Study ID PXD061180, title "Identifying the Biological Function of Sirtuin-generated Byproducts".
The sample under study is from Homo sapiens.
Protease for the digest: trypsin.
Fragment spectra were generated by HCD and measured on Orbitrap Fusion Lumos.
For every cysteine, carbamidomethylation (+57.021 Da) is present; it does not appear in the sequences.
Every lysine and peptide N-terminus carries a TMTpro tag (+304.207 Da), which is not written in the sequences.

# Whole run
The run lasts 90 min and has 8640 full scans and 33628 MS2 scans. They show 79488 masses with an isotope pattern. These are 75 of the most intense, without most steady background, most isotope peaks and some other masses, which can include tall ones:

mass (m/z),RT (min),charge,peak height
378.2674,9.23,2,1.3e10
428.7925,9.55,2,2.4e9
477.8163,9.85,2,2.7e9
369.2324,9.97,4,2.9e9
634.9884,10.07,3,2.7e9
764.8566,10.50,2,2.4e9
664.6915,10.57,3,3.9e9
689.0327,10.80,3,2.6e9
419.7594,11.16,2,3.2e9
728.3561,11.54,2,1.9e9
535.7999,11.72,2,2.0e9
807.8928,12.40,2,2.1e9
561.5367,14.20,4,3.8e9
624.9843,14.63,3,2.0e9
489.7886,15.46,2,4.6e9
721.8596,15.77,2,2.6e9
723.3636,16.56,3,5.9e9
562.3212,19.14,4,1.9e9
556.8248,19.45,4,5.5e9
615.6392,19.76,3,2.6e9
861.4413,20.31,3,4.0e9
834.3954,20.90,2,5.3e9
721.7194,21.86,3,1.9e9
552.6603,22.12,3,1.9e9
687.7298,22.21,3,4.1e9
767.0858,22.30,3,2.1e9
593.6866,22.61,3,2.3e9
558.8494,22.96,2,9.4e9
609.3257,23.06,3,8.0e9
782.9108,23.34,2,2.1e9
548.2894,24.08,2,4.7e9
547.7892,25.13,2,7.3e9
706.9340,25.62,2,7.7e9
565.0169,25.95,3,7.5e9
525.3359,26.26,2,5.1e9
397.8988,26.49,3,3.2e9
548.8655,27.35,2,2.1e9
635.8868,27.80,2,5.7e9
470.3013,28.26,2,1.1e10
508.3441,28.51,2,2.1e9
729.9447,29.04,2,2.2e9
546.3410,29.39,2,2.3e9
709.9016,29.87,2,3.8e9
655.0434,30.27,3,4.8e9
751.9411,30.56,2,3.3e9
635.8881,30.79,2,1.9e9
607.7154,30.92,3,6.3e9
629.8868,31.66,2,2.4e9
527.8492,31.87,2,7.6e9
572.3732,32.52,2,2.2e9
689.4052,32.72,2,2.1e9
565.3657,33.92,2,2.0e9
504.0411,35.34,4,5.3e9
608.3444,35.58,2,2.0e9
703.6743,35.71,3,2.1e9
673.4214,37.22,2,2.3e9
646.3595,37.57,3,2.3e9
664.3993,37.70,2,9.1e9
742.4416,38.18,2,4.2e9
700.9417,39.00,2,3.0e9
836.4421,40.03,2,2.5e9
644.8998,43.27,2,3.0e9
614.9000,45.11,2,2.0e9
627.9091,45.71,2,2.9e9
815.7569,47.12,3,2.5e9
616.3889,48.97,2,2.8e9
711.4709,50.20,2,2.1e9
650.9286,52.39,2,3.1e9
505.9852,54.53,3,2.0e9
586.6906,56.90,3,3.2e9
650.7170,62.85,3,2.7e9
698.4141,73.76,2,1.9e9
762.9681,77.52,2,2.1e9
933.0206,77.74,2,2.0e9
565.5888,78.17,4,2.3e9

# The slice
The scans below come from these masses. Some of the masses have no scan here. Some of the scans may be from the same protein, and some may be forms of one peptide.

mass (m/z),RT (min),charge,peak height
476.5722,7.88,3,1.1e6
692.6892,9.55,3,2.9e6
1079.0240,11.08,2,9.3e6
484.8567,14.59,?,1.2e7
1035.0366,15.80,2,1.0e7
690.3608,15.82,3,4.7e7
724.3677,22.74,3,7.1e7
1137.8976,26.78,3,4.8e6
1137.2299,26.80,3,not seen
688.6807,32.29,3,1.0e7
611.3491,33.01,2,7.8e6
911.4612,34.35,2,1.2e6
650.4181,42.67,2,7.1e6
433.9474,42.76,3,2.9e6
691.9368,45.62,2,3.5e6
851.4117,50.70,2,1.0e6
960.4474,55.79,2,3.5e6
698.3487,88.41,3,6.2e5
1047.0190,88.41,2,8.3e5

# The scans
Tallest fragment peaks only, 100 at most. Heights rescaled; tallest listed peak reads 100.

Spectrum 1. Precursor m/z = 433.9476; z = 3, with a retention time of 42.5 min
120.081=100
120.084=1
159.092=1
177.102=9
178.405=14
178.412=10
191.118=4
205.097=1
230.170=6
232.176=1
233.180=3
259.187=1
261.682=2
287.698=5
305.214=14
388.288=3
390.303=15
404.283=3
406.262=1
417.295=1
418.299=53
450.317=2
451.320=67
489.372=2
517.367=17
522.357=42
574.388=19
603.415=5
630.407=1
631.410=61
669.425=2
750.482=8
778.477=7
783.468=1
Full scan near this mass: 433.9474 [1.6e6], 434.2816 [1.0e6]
Interpretation: LVGGFAK (prob. 99%)
Source protein: Geranylgeranyl transferase type-1 subunit beta (PGGT1B, P53609)
Fragment annotation:
- 120.081: imm. F
- 177.102: internal GF-CO
- 205.097: internal GF
- 261.682: y(2)^2+
- 305.214: whole tag
- 390.303: a(1)
- 418.299: b(1)
- 451.320: y(1)
- 489.372: a(2)
- 517.367: b(2)
- 522.357: y(2)
- 574.388: b(3)
- 603.415: a(4)
- 631.410: b(4)
- 669.425: y(3)
- 750.482: a(5)
- 778.477: b(5)
- 783.468: y(5)

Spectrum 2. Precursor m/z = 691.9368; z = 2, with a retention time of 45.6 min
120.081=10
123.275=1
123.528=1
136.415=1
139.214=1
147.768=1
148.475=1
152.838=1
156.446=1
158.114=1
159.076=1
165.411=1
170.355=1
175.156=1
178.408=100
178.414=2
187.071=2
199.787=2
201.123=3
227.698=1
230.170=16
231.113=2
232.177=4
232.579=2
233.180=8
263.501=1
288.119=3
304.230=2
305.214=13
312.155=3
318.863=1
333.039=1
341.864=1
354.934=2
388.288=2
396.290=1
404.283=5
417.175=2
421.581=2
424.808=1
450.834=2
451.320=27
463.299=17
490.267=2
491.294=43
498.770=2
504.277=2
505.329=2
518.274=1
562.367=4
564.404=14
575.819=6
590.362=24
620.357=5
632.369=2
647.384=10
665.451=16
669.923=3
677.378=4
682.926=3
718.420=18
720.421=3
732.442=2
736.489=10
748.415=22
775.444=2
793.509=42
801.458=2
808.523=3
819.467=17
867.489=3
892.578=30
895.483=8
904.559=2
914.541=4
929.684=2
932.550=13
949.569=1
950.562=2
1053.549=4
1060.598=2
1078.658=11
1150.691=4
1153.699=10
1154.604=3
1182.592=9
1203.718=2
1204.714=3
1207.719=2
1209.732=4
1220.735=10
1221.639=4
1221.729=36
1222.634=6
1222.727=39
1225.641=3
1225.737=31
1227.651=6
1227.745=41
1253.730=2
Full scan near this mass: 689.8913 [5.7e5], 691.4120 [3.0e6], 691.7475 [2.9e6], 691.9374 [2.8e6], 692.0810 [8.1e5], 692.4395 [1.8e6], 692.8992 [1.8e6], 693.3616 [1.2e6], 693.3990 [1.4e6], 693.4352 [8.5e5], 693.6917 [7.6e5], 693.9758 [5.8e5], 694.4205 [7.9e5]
Interpretation: WVGATLK (prob. 99%)
Source protein: Geranylgeranyl transferase type-1 subunit beta (PGGT1B, P53609)
Fragment annotation:
- 305.214: whole tag
- 451.320: y(1)
- 463.299: a(1)
- 491.294: b(1)
- 562.367: a(2)
- 564.404: y(2)
- 590.362: b(2)
- 647.384: b(3)
- 665.451: y(3)
- 682.926: prec-H2O^2+
- 718.420: b(4)
- 736.489: y(4)
- 793.509: y(5)
- 801.458: b(5)-H2O
- 819.467: b(5)
- 892.578: y(6)
- 904.559: a(6)
- 914.541: b(6)-H2O
- 932.550: b(6)

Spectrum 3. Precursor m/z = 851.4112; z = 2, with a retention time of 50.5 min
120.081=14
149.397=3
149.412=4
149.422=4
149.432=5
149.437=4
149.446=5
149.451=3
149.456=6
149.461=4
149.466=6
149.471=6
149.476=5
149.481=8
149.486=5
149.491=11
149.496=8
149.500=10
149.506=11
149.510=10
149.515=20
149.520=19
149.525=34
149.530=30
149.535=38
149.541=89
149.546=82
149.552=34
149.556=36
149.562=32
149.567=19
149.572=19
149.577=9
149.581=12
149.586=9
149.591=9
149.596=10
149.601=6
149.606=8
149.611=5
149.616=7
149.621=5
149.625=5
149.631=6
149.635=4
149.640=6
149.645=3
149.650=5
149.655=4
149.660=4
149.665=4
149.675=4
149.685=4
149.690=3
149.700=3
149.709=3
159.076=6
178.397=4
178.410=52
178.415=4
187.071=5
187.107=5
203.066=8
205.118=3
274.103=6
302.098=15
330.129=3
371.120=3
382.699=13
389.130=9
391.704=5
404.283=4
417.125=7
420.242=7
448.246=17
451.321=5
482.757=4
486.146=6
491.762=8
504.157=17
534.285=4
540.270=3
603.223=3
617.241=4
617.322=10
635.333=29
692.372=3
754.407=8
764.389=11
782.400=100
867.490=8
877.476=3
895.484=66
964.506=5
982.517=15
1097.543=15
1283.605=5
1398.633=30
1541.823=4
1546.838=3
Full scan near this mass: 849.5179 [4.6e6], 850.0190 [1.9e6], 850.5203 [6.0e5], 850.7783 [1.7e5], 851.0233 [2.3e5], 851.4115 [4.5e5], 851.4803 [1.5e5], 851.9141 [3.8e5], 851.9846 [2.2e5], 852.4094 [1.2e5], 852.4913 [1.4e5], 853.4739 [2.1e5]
Interpretation: DGGTFISDADDVVS (prob. 99%)
Source protein: Protein IWS1 homolog (IWS1, Q96ST2)
Fragment annotation:
- 120.081: imm. F
- 187.107: y(2)-H2O
- 205.118: y(2)
- 274.103: internal SDA
- 302.098: internal DAD
- 330.129: internal DDV
- 389.130: internal SDAD
- 417.125: internal DADD
- 420.242: b(1)
- 534.285: b(3)
- 617.322: b(4)-H2O
- 635.333: b(4)
- 754.407: a(5)
- 764.389: b(5)-H2O
- 782.400: b(5)
- 867.490: a(6)
- 877.476: b(6)-H2O
- 895.484: b(6)
- 964.506: b(7)-H2O
- 982.517: b(7)
- 1097.543: b(8)
- 1283.605: b(10)
- 1398.633: b(11)

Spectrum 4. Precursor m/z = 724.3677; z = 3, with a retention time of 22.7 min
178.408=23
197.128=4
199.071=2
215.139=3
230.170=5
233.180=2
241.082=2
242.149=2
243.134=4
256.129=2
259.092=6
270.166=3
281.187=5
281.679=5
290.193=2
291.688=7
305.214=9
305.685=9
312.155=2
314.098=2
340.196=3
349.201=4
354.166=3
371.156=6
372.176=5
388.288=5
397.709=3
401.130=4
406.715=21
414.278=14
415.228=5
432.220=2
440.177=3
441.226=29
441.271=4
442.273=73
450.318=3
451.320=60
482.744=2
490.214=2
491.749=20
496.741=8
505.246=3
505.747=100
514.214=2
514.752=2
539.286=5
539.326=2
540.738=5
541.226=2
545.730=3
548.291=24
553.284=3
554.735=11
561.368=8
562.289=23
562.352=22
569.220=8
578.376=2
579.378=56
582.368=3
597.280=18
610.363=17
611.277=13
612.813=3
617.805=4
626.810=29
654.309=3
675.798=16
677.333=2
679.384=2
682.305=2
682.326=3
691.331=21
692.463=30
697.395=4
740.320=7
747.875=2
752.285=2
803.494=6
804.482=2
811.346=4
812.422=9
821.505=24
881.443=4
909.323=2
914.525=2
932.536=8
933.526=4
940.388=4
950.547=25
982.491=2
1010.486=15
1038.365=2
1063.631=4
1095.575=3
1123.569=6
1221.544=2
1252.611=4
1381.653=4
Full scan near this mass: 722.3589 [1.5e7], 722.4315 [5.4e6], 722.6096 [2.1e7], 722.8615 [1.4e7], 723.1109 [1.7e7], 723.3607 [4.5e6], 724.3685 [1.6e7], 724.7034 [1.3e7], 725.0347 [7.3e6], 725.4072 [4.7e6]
Interpretation: HPASDS[Phospho]EIEELQK (prob. 99%)
Source protein: Protein IWS1 homolog (IWS1, Q96ST2)
Fragment annotation:
- 215.139: internal EI-CO
- 241.082: internal EE-H2O
- 242.149: internal LQ
- 243.134: internal EI
- 256.129: internal PAS
- 259.092: internal EE
- 270.166: b(2)^2+
- 281.679: y(2)-NH3^2+
- 290.193: y(2)^2+
- 305.214: whole tag
- 305.685: b(3)^2+
- 340.196: b(4)-H2O^2+
- 349.201: b(4)^2+
- 354.166: internal EIE-H2O
- 371.156: internal PASD
- 372.176: internal EIE
- 397.709: b(5)-H2O^2+
- 406.715: b(5)^2+
- 414.278: a(1)
- 441.226: b(6)-H3PO4^2+
- 442.273: b(1)
- 451.320: y(1)
- 490.214: b(6)^2+
- 505.747: b(7)-H3PO4^2+
- 539.326: b(2)
- 545.730: b(7)-H2O^2+
- 554.735: b(7)^2+
- 561.368: y(2)-H2O
- 562.289: b(8)-H3PO4^2+
- 562.352: y(2)-NH3
- 579.378: y(2)
- 582.368: a(3)
- 610.363: b(3)
- 611.277: b(8)^2+
- 626.810: b(9)-H3PO4^2+
- 675.798: b(9)^2+
- 679.384: b(4)-H2O
- 691.331: b(10)-H3PO4^2+
- 692.463: y(3)
- 697.395: b(4)
- 740.320: b(10)^2+
- 747.875: b(11)-H3PO4^2+
- 803.494: y(4)-H2O
- 804.482: y(4)-NH3
- 812.422: b(5)
- 821.505: y(4)
- 881.443: b(6)-H3PO4
- 932.536: y(5)-H2O
- 933.526: y(5)-NH3
- 950.547: y(5)
- 1010.486: b(7)-H3PO4
- 1063.631: y(6)
- 1123.569: b(8)-H3PO4
- 1221.544: b(8)
- 1252.611: b(9)-H3PO4
- 1381.653: b(10)-H3PO4

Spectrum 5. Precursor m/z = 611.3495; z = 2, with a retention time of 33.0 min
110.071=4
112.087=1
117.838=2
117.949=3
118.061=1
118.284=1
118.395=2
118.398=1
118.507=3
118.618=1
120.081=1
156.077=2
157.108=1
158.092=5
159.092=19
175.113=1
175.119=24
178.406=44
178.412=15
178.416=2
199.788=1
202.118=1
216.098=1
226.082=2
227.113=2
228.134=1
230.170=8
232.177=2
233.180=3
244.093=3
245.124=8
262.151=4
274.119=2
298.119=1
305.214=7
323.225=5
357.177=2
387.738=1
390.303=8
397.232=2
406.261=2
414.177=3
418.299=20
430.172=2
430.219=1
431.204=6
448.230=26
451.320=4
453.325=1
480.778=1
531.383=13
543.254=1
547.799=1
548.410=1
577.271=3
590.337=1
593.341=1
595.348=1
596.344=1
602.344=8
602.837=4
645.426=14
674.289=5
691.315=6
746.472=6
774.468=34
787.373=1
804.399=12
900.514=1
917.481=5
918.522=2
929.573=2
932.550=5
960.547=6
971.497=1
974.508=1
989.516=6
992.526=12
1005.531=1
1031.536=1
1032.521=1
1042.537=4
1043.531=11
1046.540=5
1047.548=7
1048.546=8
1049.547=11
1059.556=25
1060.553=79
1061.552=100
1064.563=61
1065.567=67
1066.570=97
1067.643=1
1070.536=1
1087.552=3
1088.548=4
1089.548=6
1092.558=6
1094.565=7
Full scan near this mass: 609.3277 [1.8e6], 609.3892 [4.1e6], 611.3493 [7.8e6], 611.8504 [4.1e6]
Interpretation: LINEWSR (prob. 99%)
Source protein: Protein IWS1 homolog (IWS1, Q96ST2)
Fragment annotation:
- 112.087: imm. R-NH3
- 157.108: y(1)-H2O
- 158.092: y(1)-NH3
- 159.092: imm. W
- 175.119: y(1)
- 245.124: y(2)-NH3
- 262.151: y(2)
- 305.214: whole tag
- 357.177: internal INE
- 390.303: a(1)
- 418.299: b(1)
- 430.172: internal NEW
- 430.219: y(3)-H2O
- 431.204: y(3)-NH3
- 448.230: y(3)
- 531.383: b(2)
- 543.254: internal INEW
- 577.271: y(4)
- 602.344: prec-H2O^2+
- 602.837: prec-NH3^2+
- 645.426: b(3)
- 674.289: y(5)-NH3
- 691.315: y(5)
- 746.472: a(4)
- 774.468: b(4)
- 787.373: y(6)-NH3
- 804.399: y(6)
- 932.550: a(5)
- 960.547: b(5)

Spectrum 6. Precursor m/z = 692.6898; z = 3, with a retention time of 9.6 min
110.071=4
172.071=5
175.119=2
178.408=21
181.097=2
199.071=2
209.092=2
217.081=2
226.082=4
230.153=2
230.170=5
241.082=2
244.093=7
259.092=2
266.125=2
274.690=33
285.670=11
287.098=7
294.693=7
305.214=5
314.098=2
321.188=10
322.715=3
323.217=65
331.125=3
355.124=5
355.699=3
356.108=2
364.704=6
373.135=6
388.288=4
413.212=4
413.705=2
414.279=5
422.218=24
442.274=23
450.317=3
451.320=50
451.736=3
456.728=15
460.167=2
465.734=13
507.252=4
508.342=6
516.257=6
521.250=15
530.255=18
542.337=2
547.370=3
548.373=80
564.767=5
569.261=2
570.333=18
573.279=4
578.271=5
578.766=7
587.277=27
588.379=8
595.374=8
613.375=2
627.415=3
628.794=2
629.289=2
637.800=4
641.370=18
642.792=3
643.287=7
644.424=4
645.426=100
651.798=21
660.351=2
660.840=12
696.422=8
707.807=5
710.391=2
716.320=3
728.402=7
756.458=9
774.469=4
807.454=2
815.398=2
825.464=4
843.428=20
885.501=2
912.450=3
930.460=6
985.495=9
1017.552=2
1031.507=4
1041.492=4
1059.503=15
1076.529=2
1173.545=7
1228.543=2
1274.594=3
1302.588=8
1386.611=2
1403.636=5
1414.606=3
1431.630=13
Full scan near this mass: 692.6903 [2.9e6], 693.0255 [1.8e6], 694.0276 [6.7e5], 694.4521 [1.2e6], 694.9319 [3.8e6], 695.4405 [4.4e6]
Interpretation: HQASDSENEEPPK (prob. 99%)
Source protein: Protein IWS1 homolog (IWS1, Q96ST2)
Fragment annotation:
- 110.071: imm. H
- 199.071: internal SE-H2O
- 217.081: internal SE
- 226.082: internal EN-H2O
- 241.082: internal EE-H2O
- 244.093: internal EN
- 259.092: internal EE
- 274.690: y(2)^2+
- 285.670: b(2)^2+
- 305.214: whole tag
- 321.188: b(3)^2+
- 323.217: y(3)^2+
- 331.125: internal SEN
- 355.124: internal ENE-H2O
- 355.699: b(4)-H2O^2+
- 364.704: b(4)^2+
- 373.135: internal ENE
- 413.212: b(5)-H2O^2+
- 413.705: b(5)-NH3^2+
- 414.279: a(1)
- 422.218: b(5)^2+
- 442.274: b(1)
- 451.320: y(1)
- 456.728: b(6)-H2O^2+
- 460.167: internal SENE
- 465.734: b(6)^2+
- 521.250: b(7)-H2O^2+
- 530.255: b(7)^2+
- 542.337: a(2)
- 548.373: y(2)
- 570.333: b(2)
- 578.271: b(8)-H2O^2+
- 578.766: b(8)-NH3^2+
- 587.277: b(8)^2+
- 613.375: a(3)
- 627.415: y(3)-H2O
- 641.370: b(3)
- 642.792: b(9)-H2O^2+
- 643.287: b(9)-NH3^2+
- 645.426: y(3)
- 651.798: b(9)^2+
- 707.807: b(10)-NH3^2+
- 710.391: b(4)-H2O
- 716.320: b(10)^2+
- 728.402: b(4)
- 756.458: y(4)-H2O
- 774.469: y(4)
- 843.428: b(5)
- 885.501: y(5)-H2O
- 912.450: b(6)-H2O
- 930.460: b(6)
- 1017.552: y(6)
- 1031.507: a(7)
- 1041.492: b(7)-H2O
- 1059.503: b(7)
- 1173.545: b(8)
- 1274.594: a(9)
- 1302.588: b(9)
- 1403.636: a(10)
- 1414.606: b(10)-NH3
- 1431.630: b(10)

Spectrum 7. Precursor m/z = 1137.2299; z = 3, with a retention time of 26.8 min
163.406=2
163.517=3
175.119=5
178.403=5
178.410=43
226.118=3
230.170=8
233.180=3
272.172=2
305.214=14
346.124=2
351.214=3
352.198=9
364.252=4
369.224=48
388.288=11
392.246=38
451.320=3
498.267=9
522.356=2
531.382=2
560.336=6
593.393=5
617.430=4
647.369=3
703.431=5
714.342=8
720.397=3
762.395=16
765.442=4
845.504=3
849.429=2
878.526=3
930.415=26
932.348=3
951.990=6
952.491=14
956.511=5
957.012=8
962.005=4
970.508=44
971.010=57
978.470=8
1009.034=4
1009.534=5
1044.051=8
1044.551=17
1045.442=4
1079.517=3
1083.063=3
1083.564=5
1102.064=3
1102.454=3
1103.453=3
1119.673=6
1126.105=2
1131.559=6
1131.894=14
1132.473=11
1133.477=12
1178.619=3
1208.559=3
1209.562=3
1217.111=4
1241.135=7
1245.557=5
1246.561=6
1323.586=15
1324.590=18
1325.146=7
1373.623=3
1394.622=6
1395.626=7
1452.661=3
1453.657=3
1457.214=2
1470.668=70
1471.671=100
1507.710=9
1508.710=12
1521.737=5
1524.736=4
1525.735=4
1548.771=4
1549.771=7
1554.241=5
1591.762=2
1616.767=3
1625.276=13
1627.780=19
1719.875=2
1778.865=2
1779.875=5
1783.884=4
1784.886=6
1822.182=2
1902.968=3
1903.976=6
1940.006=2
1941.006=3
Interpretation: SPASDSETEDALKPQISDSESEEPPR (prob. 99%)
Source protein: Protein IWS1 homolog (IWS1, Q96ST2)
Fragment annotation:
- 175.119: y(1)
- 226.118: internal PQ
- 272.172: y(2)
- 305.214: whole tag
- 346.124: internal TED
- 351.214: y(3)-H2O
- 352.198: y(3)-NH3
- 364.252: a(1)
- 369.224: y(3)
- 392.246: b(1)
- 498.267: y(4)
- 560.336: b(3)
- 617.430: internal ALK
- 647.369: b(4)
- 714.342: y(6)
- 762.395: b(5)
- 849.429: b(6)
- 930.415: y(8)
- 951.990: y(14)^2+
- 970.508: b(13)^2+
- 971.010: b(13)^2+ iso1
- 978.470: b(7)
- 1044.051: y(16)^2+
- 1044.551: y(16)^2+ iso1
- 1045.442: y(9)
- 1079.517: b(8)
- 1083.063: b(15)^2+
- 1083.564: b(15)^2+ iso1
- 1131.559: prec-NH3^3+
- 1131.894: prec-NH3^3+ iso1
- 1132.473: y(10)
- 1133.477: y(10) iso1
- 1208.559: b(9)
- 1209.562: b(9) iso1
- 1245.557: y(11)
- 1246.561: y(11) iso1
- 1323.586: b(10)
- 1324.590: b(10) iso1
- 1373.623: y(12)
- 1394.622: b(11)
- 1395.626: b(11) iso1
- 1452.661: y(13)-H2O
- 1453.657: y(13)-H2O iso1
- 1470.668: y(13)
- 1471.671: y(13) iso1
- 1507.710: b(12)
- 1508.710: b(12) iso1
- 1902.968: y(14)
- 1903.976: y(14) iso1
- 1940.006: b(13)
- 1941.006: b(13) iso1

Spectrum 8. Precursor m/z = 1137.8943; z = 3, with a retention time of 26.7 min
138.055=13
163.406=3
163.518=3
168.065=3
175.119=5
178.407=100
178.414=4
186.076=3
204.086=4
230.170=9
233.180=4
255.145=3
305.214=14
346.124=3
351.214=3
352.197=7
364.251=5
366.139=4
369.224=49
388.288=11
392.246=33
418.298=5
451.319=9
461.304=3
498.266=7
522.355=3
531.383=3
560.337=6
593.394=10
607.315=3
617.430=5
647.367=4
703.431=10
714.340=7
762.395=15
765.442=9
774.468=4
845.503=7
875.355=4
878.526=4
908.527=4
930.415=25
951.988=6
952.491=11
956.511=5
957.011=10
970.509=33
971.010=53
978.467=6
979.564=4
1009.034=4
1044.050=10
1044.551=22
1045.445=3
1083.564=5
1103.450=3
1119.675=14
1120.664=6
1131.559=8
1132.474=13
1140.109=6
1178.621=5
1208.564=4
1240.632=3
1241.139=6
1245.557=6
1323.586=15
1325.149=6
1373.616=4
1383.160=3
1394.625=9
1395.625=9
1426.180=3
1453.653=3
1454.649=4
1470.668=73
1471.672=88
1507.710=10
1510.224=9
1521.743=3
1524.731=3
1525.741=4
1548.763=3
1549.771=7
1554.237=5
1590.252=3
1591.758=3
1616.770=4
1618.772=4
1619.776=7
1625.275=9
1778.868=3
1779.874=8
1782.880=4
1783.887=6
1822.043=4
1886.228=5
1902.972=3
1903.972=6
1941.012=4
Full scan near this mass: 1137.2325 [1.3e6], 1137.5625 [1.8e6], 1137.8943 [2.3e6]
Interpretation: SPASDSETEDALKPQISDSESEEPPR via the M+2 peak (prob. 75%) or SPASDSETEDALKPQ[Deamidated]ISDSESEEPPR via the M+1 peak (prob. 25%)
Source protein: Protein IWS1 homolog (IWS1, Q96ST2)
Fragment annotation, taking the likeliest candidate:
- 175.119: y(1)
- 255.145: y(2)-NH3
- 305.214: whole tag
- 346.124: internal TED
- 351.214: y(3)-H2O
- 352.197: y(3)-NH3
- 364.251: a(1)
- 369.224: y(3)
- 392.246: b(1)
- 461.304: a(2)
- 498.266: y(4)
- 560.337: b(3)
- 617.430: internal ALK
- 647.367: b(4)
- 714.340: y(6)
- 762.395: b(5)
- 930.415: y(8)
- 951.988: y(14)^2+
- 952.491: y(14)^2+ iso1
- 970.509: b(13)^2+
- 971.010: b(13)^2+ iso1
- 978.467: b(7)
- 1044.050: y(16)^2+
- 1044.551: y(16)^2+ iso1
- 1045.445: y(9)
- 1131.559: prec-NH3^3+
- 1132.474: y(10)
- 1208.564: b(9)
- 1240.632: b(18)^2+
- 1241.139: b(18)^2+ iso1
- 1245.557: y(11)
- 1323.586: b(10)
- 1373.616: y(12)
- 1394.625: b(11)
- 1395.625: b(11) iso1
- 1453.653: y(13)-NH3
- 1454.649: y(13)-NH3 iso1
- 1470.668: y(13)
- 1471.672: y(13) iso1
- 1507.710: b(12)
- 1902.972: y(14)
- 1903.972: y(14) iso1

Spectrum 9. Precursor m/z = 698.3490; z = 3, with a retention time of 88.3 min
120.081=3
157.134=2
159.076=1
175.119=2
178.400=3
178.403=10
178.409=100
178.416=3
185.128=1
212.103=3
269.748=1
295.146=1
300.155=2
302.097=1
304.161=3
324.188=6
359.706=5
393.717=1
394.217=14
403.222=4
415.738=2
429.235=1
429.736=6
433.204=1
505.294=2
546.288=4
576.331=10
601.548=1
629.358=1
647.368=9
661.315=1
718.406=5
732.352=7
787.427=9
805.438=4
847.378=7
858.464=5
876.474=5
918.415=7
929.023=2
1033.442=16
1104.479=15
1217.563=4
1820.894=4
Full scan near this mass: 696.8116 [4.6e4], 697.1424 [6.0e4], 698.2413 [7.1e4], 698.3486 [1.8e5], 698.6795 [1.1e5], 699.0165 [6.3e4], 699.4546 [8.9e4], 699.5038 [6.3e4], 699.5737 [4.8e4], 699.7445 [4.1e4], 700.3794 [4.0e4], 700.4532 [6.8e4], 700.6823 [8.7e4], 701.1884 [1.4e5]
Interpretation: AEAAASALADADADLEER (prob. 99%)
Source protein: Charged multivesicular body protein 2a (CHMP2A, O43633)
Fragment annotation:
- 175.119: y(1)
- 300.155: internal LAD
- 302.097: internal DAD
- 304.161: y(2)
- 433.204: y(3)
- 505.294: b(2)
- 546.288: y(4)
- 576.331: b(3)
- 629.358: b(4)-H2O
- 647.368: b(4)
- 661.315: y(5)
- 718.406: b(5)
- 732.352: y(6)
- 787.427: b(6)-H2O
- 805.438: b(6)
- 847.378: y(7)
- 858.464: b(7)-H2O
- 876.474: b(7)
- 918.415: y(8)
- 1033.442: y(9)
- 1104.479: y(10)
- 1217.563: y(11)

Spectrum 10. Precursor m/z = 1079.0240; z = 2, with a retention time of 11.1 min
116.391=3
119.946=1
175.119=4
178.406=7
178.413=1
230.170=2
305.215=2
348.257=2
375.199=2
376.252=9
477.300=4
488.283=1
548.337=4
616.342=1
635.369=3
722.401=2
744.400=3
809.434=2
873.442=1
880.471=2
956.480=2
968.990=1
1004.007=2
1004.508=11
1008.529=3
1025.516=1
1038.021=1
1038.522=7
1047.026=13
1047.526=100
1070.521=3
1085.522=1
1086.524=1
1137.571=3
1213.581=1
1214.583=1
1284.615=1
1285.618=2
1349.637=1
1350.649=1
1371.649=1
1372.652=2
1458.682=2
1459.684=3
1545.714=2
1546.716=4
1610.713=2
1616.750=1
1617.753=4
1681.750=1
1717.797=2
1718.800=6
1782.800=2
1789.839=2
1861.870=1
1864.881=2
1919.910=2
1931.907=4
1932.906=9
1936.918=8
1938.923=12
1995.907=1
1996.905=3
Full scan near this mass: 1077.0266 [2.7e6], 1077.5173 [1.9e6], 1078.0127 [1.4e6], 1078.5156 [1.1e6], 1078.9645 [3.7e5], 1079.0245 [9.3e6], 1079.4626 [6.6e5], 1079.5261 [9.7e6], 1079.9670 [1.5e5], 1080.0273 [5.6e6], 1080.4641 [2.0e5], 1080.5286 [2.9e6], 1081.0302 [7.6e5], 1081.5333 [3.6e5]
Interpretation: ATASSSAQEM[Oxidation]EQQLAER (prob. 99%)
Source protein: COP9 signalosome complex subunit 7b (COPS7B, Q9H9Q2)
Fragment annotation:
- 175.119: y(1)
- 305.215: whole tag
- 348.257: a(1)
- 375.199: y(3)
- 376.252: b(1)
- 477.300: b(2)
- 488.283: y(4)
- 548.337: b(3)
- 616.342: y(5)
- 635.369: b(4)
- 722.401: b(5)
- 744.400: y(6)
- 809.434: b(6)
- 873.442: y(7)
- 880.471: b(7)
- 956.480: y(8)-CH4SO
- 1008.529: b(8)
- 1047.026: prec-CH4SO^2+
- 1070.521: prec-NH3^2+
- 1085.522: y(9)-CH4SO
- 1086.524: y(9)-CH4SO iso1
- 1137.571: b(9)
- 1213.581: y(10)-CH4SO
- 1214.583: y(10)-CH4SO iso1
- 1284.615: b(10)
- 1285.618: b(10) iso1
- 1371.649: y(12)-CH4SO
- 1458.682: y(13)-CH4SO
- 1545.714: y(14)-CH4SO
- 1616.750: y(15)-CH4SO
- 1717.797: y(16)-CH4SO

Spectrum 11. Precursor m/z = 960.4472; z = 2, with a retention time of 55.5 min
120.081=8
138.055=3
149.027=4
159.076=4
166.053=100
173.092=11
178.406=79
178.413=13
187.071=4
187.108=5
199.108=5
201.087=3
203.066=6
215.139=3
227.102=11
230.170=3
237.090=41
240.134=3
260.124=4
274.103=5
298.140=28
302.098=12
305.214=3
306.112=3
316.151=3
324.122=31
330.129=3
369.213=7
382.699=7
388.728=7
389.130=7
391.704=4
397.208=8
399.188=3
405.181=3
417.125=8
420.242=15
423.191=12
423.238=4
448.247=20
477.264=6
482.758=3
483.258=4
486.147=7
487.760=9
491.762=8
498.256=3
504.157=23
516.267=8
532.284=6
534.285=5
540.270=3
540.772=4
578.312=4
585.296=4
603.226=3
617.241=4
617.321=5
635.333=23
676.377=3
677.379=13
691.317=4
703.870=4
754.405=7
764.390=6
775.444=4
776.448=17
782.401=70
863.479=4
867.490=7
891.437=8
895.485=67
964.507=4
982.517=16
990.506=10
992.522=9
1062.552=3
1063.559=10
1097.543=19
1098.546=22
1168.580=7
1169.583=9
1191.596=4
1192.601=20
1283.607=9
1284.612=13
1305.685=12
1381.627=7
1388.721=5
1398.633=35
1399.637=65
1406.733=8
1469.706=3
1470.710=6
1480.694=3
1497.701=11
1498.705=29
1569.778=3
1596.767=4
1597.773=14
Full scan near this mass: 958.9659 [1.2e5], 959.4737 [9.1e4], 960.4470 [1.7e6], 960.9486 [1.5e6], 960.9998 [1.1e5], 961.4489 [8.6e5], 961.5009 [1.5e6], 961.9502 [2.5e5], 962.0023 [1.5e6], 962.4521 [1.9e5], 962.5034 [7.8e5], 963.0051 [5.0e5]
Against scan 3, this peptide measures about 218.07 Da heavier. Shared peaks include that scan's b(3), b(4), b(5), b(6), b(7), b(8), b(10) and b(11). Moved by the same mass: that scan's y(2) to 423.191 (y(4) here).
Interpretation: DGGTFISDADDVVSAM[Oxidation] (prob. 99%)
Source protein: Protein IWS1 homolog (IWS1, Q96ST2)
Fragment annotation:
- 120.081: imm. F
- 159.076: internal GT
- 166.053: y(1)
- 173.092: y(2)-CH4SO
- 187.071: internal DA
- 187.108: internal VS
- 203.066: internal SD
- 237.090: y(2)
- 260.124: y(3)-CH4SO
- 274.103: internal SDA
- 298.140: internal ISD-H2O
- 302.098: internal DAD
- 305.214: whole tag
- 306.112: y(3)-H2O
- 316.151: internal ISD
- 324.122: y(3)
- 330.129: internal DDV
- 389.130: internal SDAD
- 405.181: y(4)-H2O
- 417.125: internal DADD
- 420.242: b(1)
- 423.191: y(4)
- 477.264: b(2)
- 534.285: b(3)
- 617.321: b(4)-H2O
- 635.333: b(4)
- 754.405: a(5)
- 764.390: b(5)-H2O
- 782.401: b(5)
- 867.490: a(6)
- 895.485: b(6)
- 964.507: b(7)-H2O
- 982.517: b(7)
- 1097.543: b(8)
- 1098.546: b(8) iso1
- 1168.580: b(9)
- 1169.583: b(9) iso1
- 1283.607: b(10)
- 1284.612: b(10) iso1
- 1398.633: b(11)
- 1469.706: a(12)
- 1497.701: b(12)
- 1596.767: b(13)

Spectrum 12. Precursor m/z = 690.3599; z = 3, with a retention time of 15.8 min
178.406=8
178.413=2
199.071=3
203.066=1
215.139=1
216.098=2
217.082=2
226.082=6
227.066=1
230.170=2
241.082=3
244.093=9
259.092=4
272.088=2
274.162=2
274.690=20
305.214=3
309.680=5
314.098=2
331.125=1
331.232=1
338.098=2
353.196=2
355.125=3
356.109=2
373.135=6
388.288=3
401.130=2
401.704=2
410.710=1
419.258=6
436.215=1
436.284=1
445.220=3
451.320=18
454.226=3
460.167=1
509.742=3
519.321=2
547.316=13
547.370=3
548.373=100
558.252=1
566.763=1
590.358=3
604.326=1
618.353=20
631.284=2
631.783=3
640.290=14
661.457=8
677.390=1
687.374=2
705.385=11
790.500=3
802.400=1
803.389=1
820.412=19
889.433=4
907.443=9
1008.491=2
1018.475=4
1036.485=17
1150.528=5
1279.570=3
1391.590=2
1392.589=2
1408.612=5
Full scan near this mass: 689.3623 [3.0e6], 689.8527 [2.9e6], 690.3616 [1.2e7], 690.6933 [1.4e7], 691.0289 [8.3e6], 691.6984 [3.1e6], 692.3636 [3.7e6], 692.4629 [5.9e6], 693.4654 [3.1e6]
Interpretation: NQASDSENEELPK (prob. 99%)
Source protein: Protein IWS1 homolog (IWS1, Q96ST2)
Fragment annotation:
- 199.071: internal SE-H2O
- 203.066: internal SD
- 216.098: internal EN-CO
- 217.082: internal SE
- 226.082: internal EN-H2O
- 241.082: internal EE-H2O
- 244.093: internal EN
- 259.092: internal EE
- 274.690: y(2)^2+
- 305.214: whole tag
- 331.125: internal SEN
- 331.232: y(3)^2+
- 355.125: internal ENE-H2O
- 373.135: internal ENE
- 419.258: b(1)
- 451.320: y(1)
- 460.167: internal SENE
- 519.321: a(2)
- 547.316: b(2)
- 548.373: y(2)
- 590.358: a(3)
- 618.353: b(3)
- 661.457: y(3)
- 677.390: a(4)
- 687.374: b(4)-H2O
- 705.385: b(4)
- 790.500: y(4)
- 802.400: b(5)-H2O
- 803.389: b(5)-NH3
- 820.412: b(5)
- 889.433: b(6)-H2O
- 907.443: b(6)
- 1008.491: a(7)
- 1018.475: b(7)-H2O
- 1036.485: b(7)
- 1150.528: b(8)
- 1279.570: b(9)
- 1391.590: b(10)-NH3
- 1392.589: b(10)-NH3 iso1
- 1408.612: b(10)

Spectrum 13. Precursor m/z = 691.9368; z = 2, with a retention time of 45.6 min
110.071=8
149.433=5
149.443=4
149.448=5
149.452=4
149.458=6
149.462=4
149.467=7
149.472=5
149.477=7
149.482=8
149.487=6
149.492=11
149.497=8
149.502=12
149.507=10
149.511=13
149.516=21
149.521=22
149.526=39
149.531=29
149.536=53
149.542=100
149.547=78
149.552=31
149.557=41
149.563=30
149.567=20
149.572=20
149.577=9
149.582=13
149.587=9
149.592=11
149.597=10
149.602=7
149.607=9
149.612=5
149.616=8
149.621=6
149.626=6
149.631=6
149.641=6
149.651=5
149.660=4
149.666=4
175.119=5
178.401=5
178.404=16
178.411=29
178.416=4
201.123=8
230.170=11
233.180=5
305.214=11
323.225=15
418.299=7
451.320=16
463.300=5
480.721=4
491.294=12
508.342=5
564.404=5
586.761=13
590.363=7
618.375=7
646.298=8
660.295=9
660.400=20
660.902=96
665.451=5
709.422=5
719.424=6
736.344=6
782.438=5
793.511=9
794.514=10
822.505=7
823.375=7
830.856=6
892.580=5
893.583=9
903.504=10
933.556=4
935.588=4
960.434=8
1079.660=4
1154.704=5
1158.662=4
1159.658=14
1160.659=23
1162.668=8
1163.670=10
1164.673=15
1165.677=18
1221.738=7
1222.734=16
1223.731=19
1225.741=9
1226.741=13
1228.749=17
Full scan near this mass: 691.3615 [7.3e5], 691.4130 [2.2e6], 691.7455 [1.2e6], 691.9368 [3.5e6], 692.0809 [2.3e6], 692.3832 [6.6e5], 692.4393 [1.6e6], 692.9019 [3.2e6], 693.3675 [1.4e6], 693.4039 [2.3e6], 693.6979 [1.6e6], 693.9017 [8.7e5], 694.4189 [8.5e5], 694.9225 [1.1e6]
Interpretation: WVGATLK (prob. 45%)
Source protein: Geranylgeranyl transferase type-1 subunit beta (PGGT1B, P53609), if the peptide is right
Fragment annotation:
- 305.214: whole tag
- 451.320: y(1)
- 463.300: a(1)
- 491.294: b(1)
- 564.404: y(2)
- 590.363: b(2)
- 665.451: y(3)
- 793.511: y(5)
- 892.580: y(6)

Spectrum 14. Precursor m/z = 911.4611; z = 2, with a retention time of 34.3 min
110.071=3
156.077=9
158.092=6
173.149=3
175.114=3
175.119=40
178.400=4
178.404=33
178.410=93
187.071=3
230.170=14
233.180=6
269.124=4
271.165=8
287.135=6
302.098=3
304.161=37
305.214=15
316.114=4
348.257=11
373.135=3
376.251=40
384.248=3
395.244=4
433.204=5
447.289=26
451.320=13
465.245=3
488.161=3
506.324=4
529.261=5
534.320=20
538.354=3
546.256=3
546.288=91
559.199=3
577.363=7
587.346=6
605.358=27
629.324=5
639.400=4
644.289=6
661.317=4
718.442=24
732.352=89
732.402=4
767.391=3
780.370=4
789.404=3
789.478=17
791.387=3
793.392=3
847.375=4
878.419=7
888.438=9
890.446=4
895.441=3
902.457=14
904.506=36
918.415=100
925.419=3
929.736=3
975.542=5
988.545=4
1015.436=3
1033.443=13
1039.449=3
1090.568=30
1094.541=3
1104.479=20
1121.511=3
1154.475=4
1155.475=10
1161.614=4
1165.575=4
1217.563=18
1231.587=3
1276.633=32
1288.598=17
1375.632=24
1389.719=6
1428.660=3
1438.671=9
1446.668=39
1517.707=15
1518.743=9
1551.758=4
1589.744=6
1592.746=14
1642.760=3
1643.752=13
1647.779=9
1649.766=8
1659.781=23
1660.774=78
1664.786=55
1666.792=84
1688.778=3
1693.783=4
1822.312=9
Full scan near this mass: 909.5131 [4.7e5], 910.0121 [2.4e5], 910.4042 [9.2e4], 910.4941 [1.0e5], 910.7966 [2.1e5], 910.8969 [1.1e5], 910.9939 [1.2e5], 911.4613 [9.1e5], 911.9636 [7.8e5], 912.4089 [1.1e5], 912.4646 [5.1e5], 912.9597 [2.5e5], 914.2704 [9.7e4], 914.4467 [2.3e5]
Relative to scan 9, this peptide measures about 271.12 Da lighter. Shared peaks include that scan's y(4), y(5), y(6), y(7), y(8), y(9), y(10) and y(11). Moved by the same mass: scan 9's b(4) to 376.251 (b(1) here), b(5) to 447.289 (b(2) here), b(6) to 534.320 (b(3) here), b(7) to 605.358 (b(4) here).
Interpretation: AASALADADADLEER (prob. 99%)
Source protein: Charged multivesicular body protein 2a (CHMP2A, O43633)
Fragment annotation:
- 158.092: y(1)-NH3
- 175.119: y(1)
- 187.071: internal AD
- 287.135: y(2)-NH3
- 302.098: internal DAD
- 304.161: y(2)
- 305.214: whole tag
- 348.257: a(1)
- 373.135: internal ADAD
- 376.251: b(1)
- 433.204: y(3)
- 447.289: b(2)
- 506.324: a(3)
- 529.261: y(4)-NH3
- 534.320: b(3)
- 546.288: y(4)
- 577.363: a(4)
- 587.346: b(4)-H2O
- 605.358: b(4)
- 644.289: y(5)-NH3
- 661.317: y(5)
- 718.442: b(5)
- 732.352: y(6)
- 789.478: b(6)
- 847.375: y(7)
- 902.457: prec-H2O^2+
- 904.506: b(7)
- 918.415: y(8)
- 975.542: b(8)
- 1015.436: y(9)-H2O
- 1033.443: y(9)
- 1090.568: b(9)
- 1104.479: y(10)
- 1161.614: b(10)
- 1217.563: y(11)
- 1276.633: b(11)
- 1288.598: y(12)
- 1375.632: y(13)
- 1389.719: b(12)
- 1428.660: y(14)-H2O
- 1446.668: y(14)

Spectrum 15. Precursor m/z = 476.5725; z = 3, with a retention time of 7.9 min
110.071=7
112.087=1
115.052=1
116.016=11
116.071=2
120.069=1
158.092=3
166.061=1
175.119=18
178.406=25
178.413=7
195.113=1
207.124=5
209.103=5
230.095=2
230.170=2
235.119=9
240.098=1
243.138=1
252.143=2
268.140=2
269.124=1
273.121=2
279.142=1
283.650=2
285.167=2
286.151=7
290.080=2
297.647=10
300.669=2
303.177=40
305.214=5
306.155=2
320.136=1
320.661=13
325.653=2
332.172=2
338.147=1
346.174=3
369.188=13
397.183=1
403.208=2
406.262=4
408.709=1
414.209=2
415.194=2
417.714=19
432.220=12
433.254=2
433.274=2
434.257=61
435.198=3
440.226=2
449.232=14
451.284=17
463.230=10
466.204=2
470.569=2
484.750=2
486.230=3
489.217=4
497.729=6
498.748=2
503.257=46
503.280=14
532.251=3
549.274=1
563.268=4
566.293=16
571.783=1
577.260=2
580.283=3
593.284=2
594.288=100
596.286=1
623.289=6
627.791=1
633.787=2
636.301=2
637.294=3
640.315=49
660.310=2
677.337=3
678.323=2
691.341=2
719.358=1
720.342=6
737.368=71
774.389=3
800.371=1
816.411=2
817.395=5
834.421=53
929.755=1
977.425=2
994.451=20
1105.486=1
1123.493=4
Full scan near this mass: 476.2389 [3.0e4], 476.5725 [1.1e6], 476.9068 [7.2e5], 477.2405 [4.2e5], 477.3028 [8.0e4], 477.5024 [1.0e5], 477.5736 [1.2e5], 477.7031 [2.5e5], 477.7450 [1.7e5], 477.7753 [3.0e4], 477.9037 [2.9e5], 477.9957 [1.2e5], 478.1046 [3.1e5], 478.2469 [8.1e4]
Interpretation: ECPPHAEQR (prob. 99%)
Source protein: COP9 signalosome complex subunit 7b (COPS7B, Q9H9Q2)
Fragment annotation:
- 110.071: imm. H
- 112.087: imm. R-NH3
- 158.092: y(1)-NH3
- 175.119: y(1)
- 195.113: internal PP
- 207.124: internal PH-CO
- 209.103: internal HA
- 235.119: internal PH
- 285.167: y(2)-H2O
- 286.151: y(2)-NH3
- 303.177: y(2)
- 305.214: whole tag
- 306.155: internal PHA
- 320.136: internal HAE-H2O
- 320.661: y(5)^2+
- 332.172: internal PPH
- 338.147: internal HAE
- 369.188: y(6)^2+
- 403.208: internal PPHA
- 406.262: a(1)
- 408.709: y(7)-H2O^2+
- 414.209: y(3)-H2O
- 415.194: y(3)-NH3
- 417.714: y(7)^2+
- 432.220: y(3)
- 434.257: b(1)
- 435.198: internal PHAE
- 463.230: b(5)^2+
- 466.204: internal HAEQ
- 470.569: prec-H2O^3+
- 486.230: y(4)-NH3
- 489.217: y(8)-NH3^2+
- 497.729: y(8)^2+
- 498.748: b(6)^2+
- 503.257: y(4)
- 532.251: internal PPHAE
- 563.268: b(7)^2+
- 566.293: a(2)
- 594.288: b(2)
- 623.289: y(5)-NH3
- 640.315: y(5)
- 660.310: internal PPHAEQ
- 691.341: b(3)
- 719.358: y(6)-H2O
- 720.342: y(6)-NH3
- 737.368: y(6)
- 816.411: y(7)-H2O
- 817.395: y(7)-NH3
- 834.421: y(7)
- 977.425: y(8)-NH3
- 994.451: y(8)

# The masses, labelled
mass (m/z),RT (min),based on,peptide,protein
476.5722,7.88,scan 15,ECPPHAEQR,COPS7B
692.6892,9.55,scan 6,HQASDSENEEPPK,IWS1
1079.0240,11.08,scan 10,ATASSSAQEM[Oxidation]EQQLAER,COPS7B
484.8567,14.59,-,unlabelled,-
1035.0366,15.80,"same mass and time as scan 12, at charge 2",NQASDSENEELPK,IWS1
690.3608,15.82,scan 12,NQASDSENEELPK,IWS1
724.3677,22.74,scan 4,HPASDS[Phospho]EIEELQK,IWS1
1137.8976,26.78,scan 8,SPASDSETEDALKPQISDSESEEPPR via the M+2 peak (uncertain),IWS1
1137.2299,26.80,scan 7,SPASDSETEDALKPQISDSESEEPPR,IWS1
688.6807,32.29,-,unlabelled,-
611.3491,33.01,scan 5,LINEWSR,IWS1
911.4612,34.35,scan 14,AASALADADADLEER,CHMP2A
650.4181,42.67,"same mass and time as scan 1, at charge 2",LVGGFAK,PGGT1B
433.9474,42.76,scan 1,LVGGFAK,PGGT1B
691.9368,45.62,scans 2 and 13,WVGATLK,PGGT1B
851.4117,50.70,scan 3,DGGTFISDADDVVS,IWS1
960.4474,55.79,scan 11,DGGTFISDADDVVSAM[Oxidation],IWS1
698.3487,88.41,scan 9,AEAAASALADADADLEER,CHMP2A
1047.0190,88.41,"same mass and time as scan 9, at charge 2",AEAAASALADADADLEER,CHMP2A

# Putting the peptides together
- Scans 1 and 2: 2 peptides of Geranylgeranyl transferase type-1 subunit beta (PGGT1B, P53609). These scans cover residues 275-281 and 305-311 of its 377 residues. Scan 13 may belong here too.
- Scans 3, 4, 5, 6, 7, 8, 11 and 12: 7 peptides of Protein IWS1 homolog (IWS1, Q96ST2). These scans cover residues 154-205, 284-296, 548-563 and 681-687 of its 819 residues.
- Scans 9 and 14: 2 peptides of Charged multivesicular body protein 2a (CHMP2A, O43633). These scans cover residues 198-215 of its 222 residues.
- Scans 10 and 15: 2 peptides of COP9 signalosome complex subunit 7b (COPS7B, Q9H9Q2). These scans cover residues 222-247 of its 264 residues.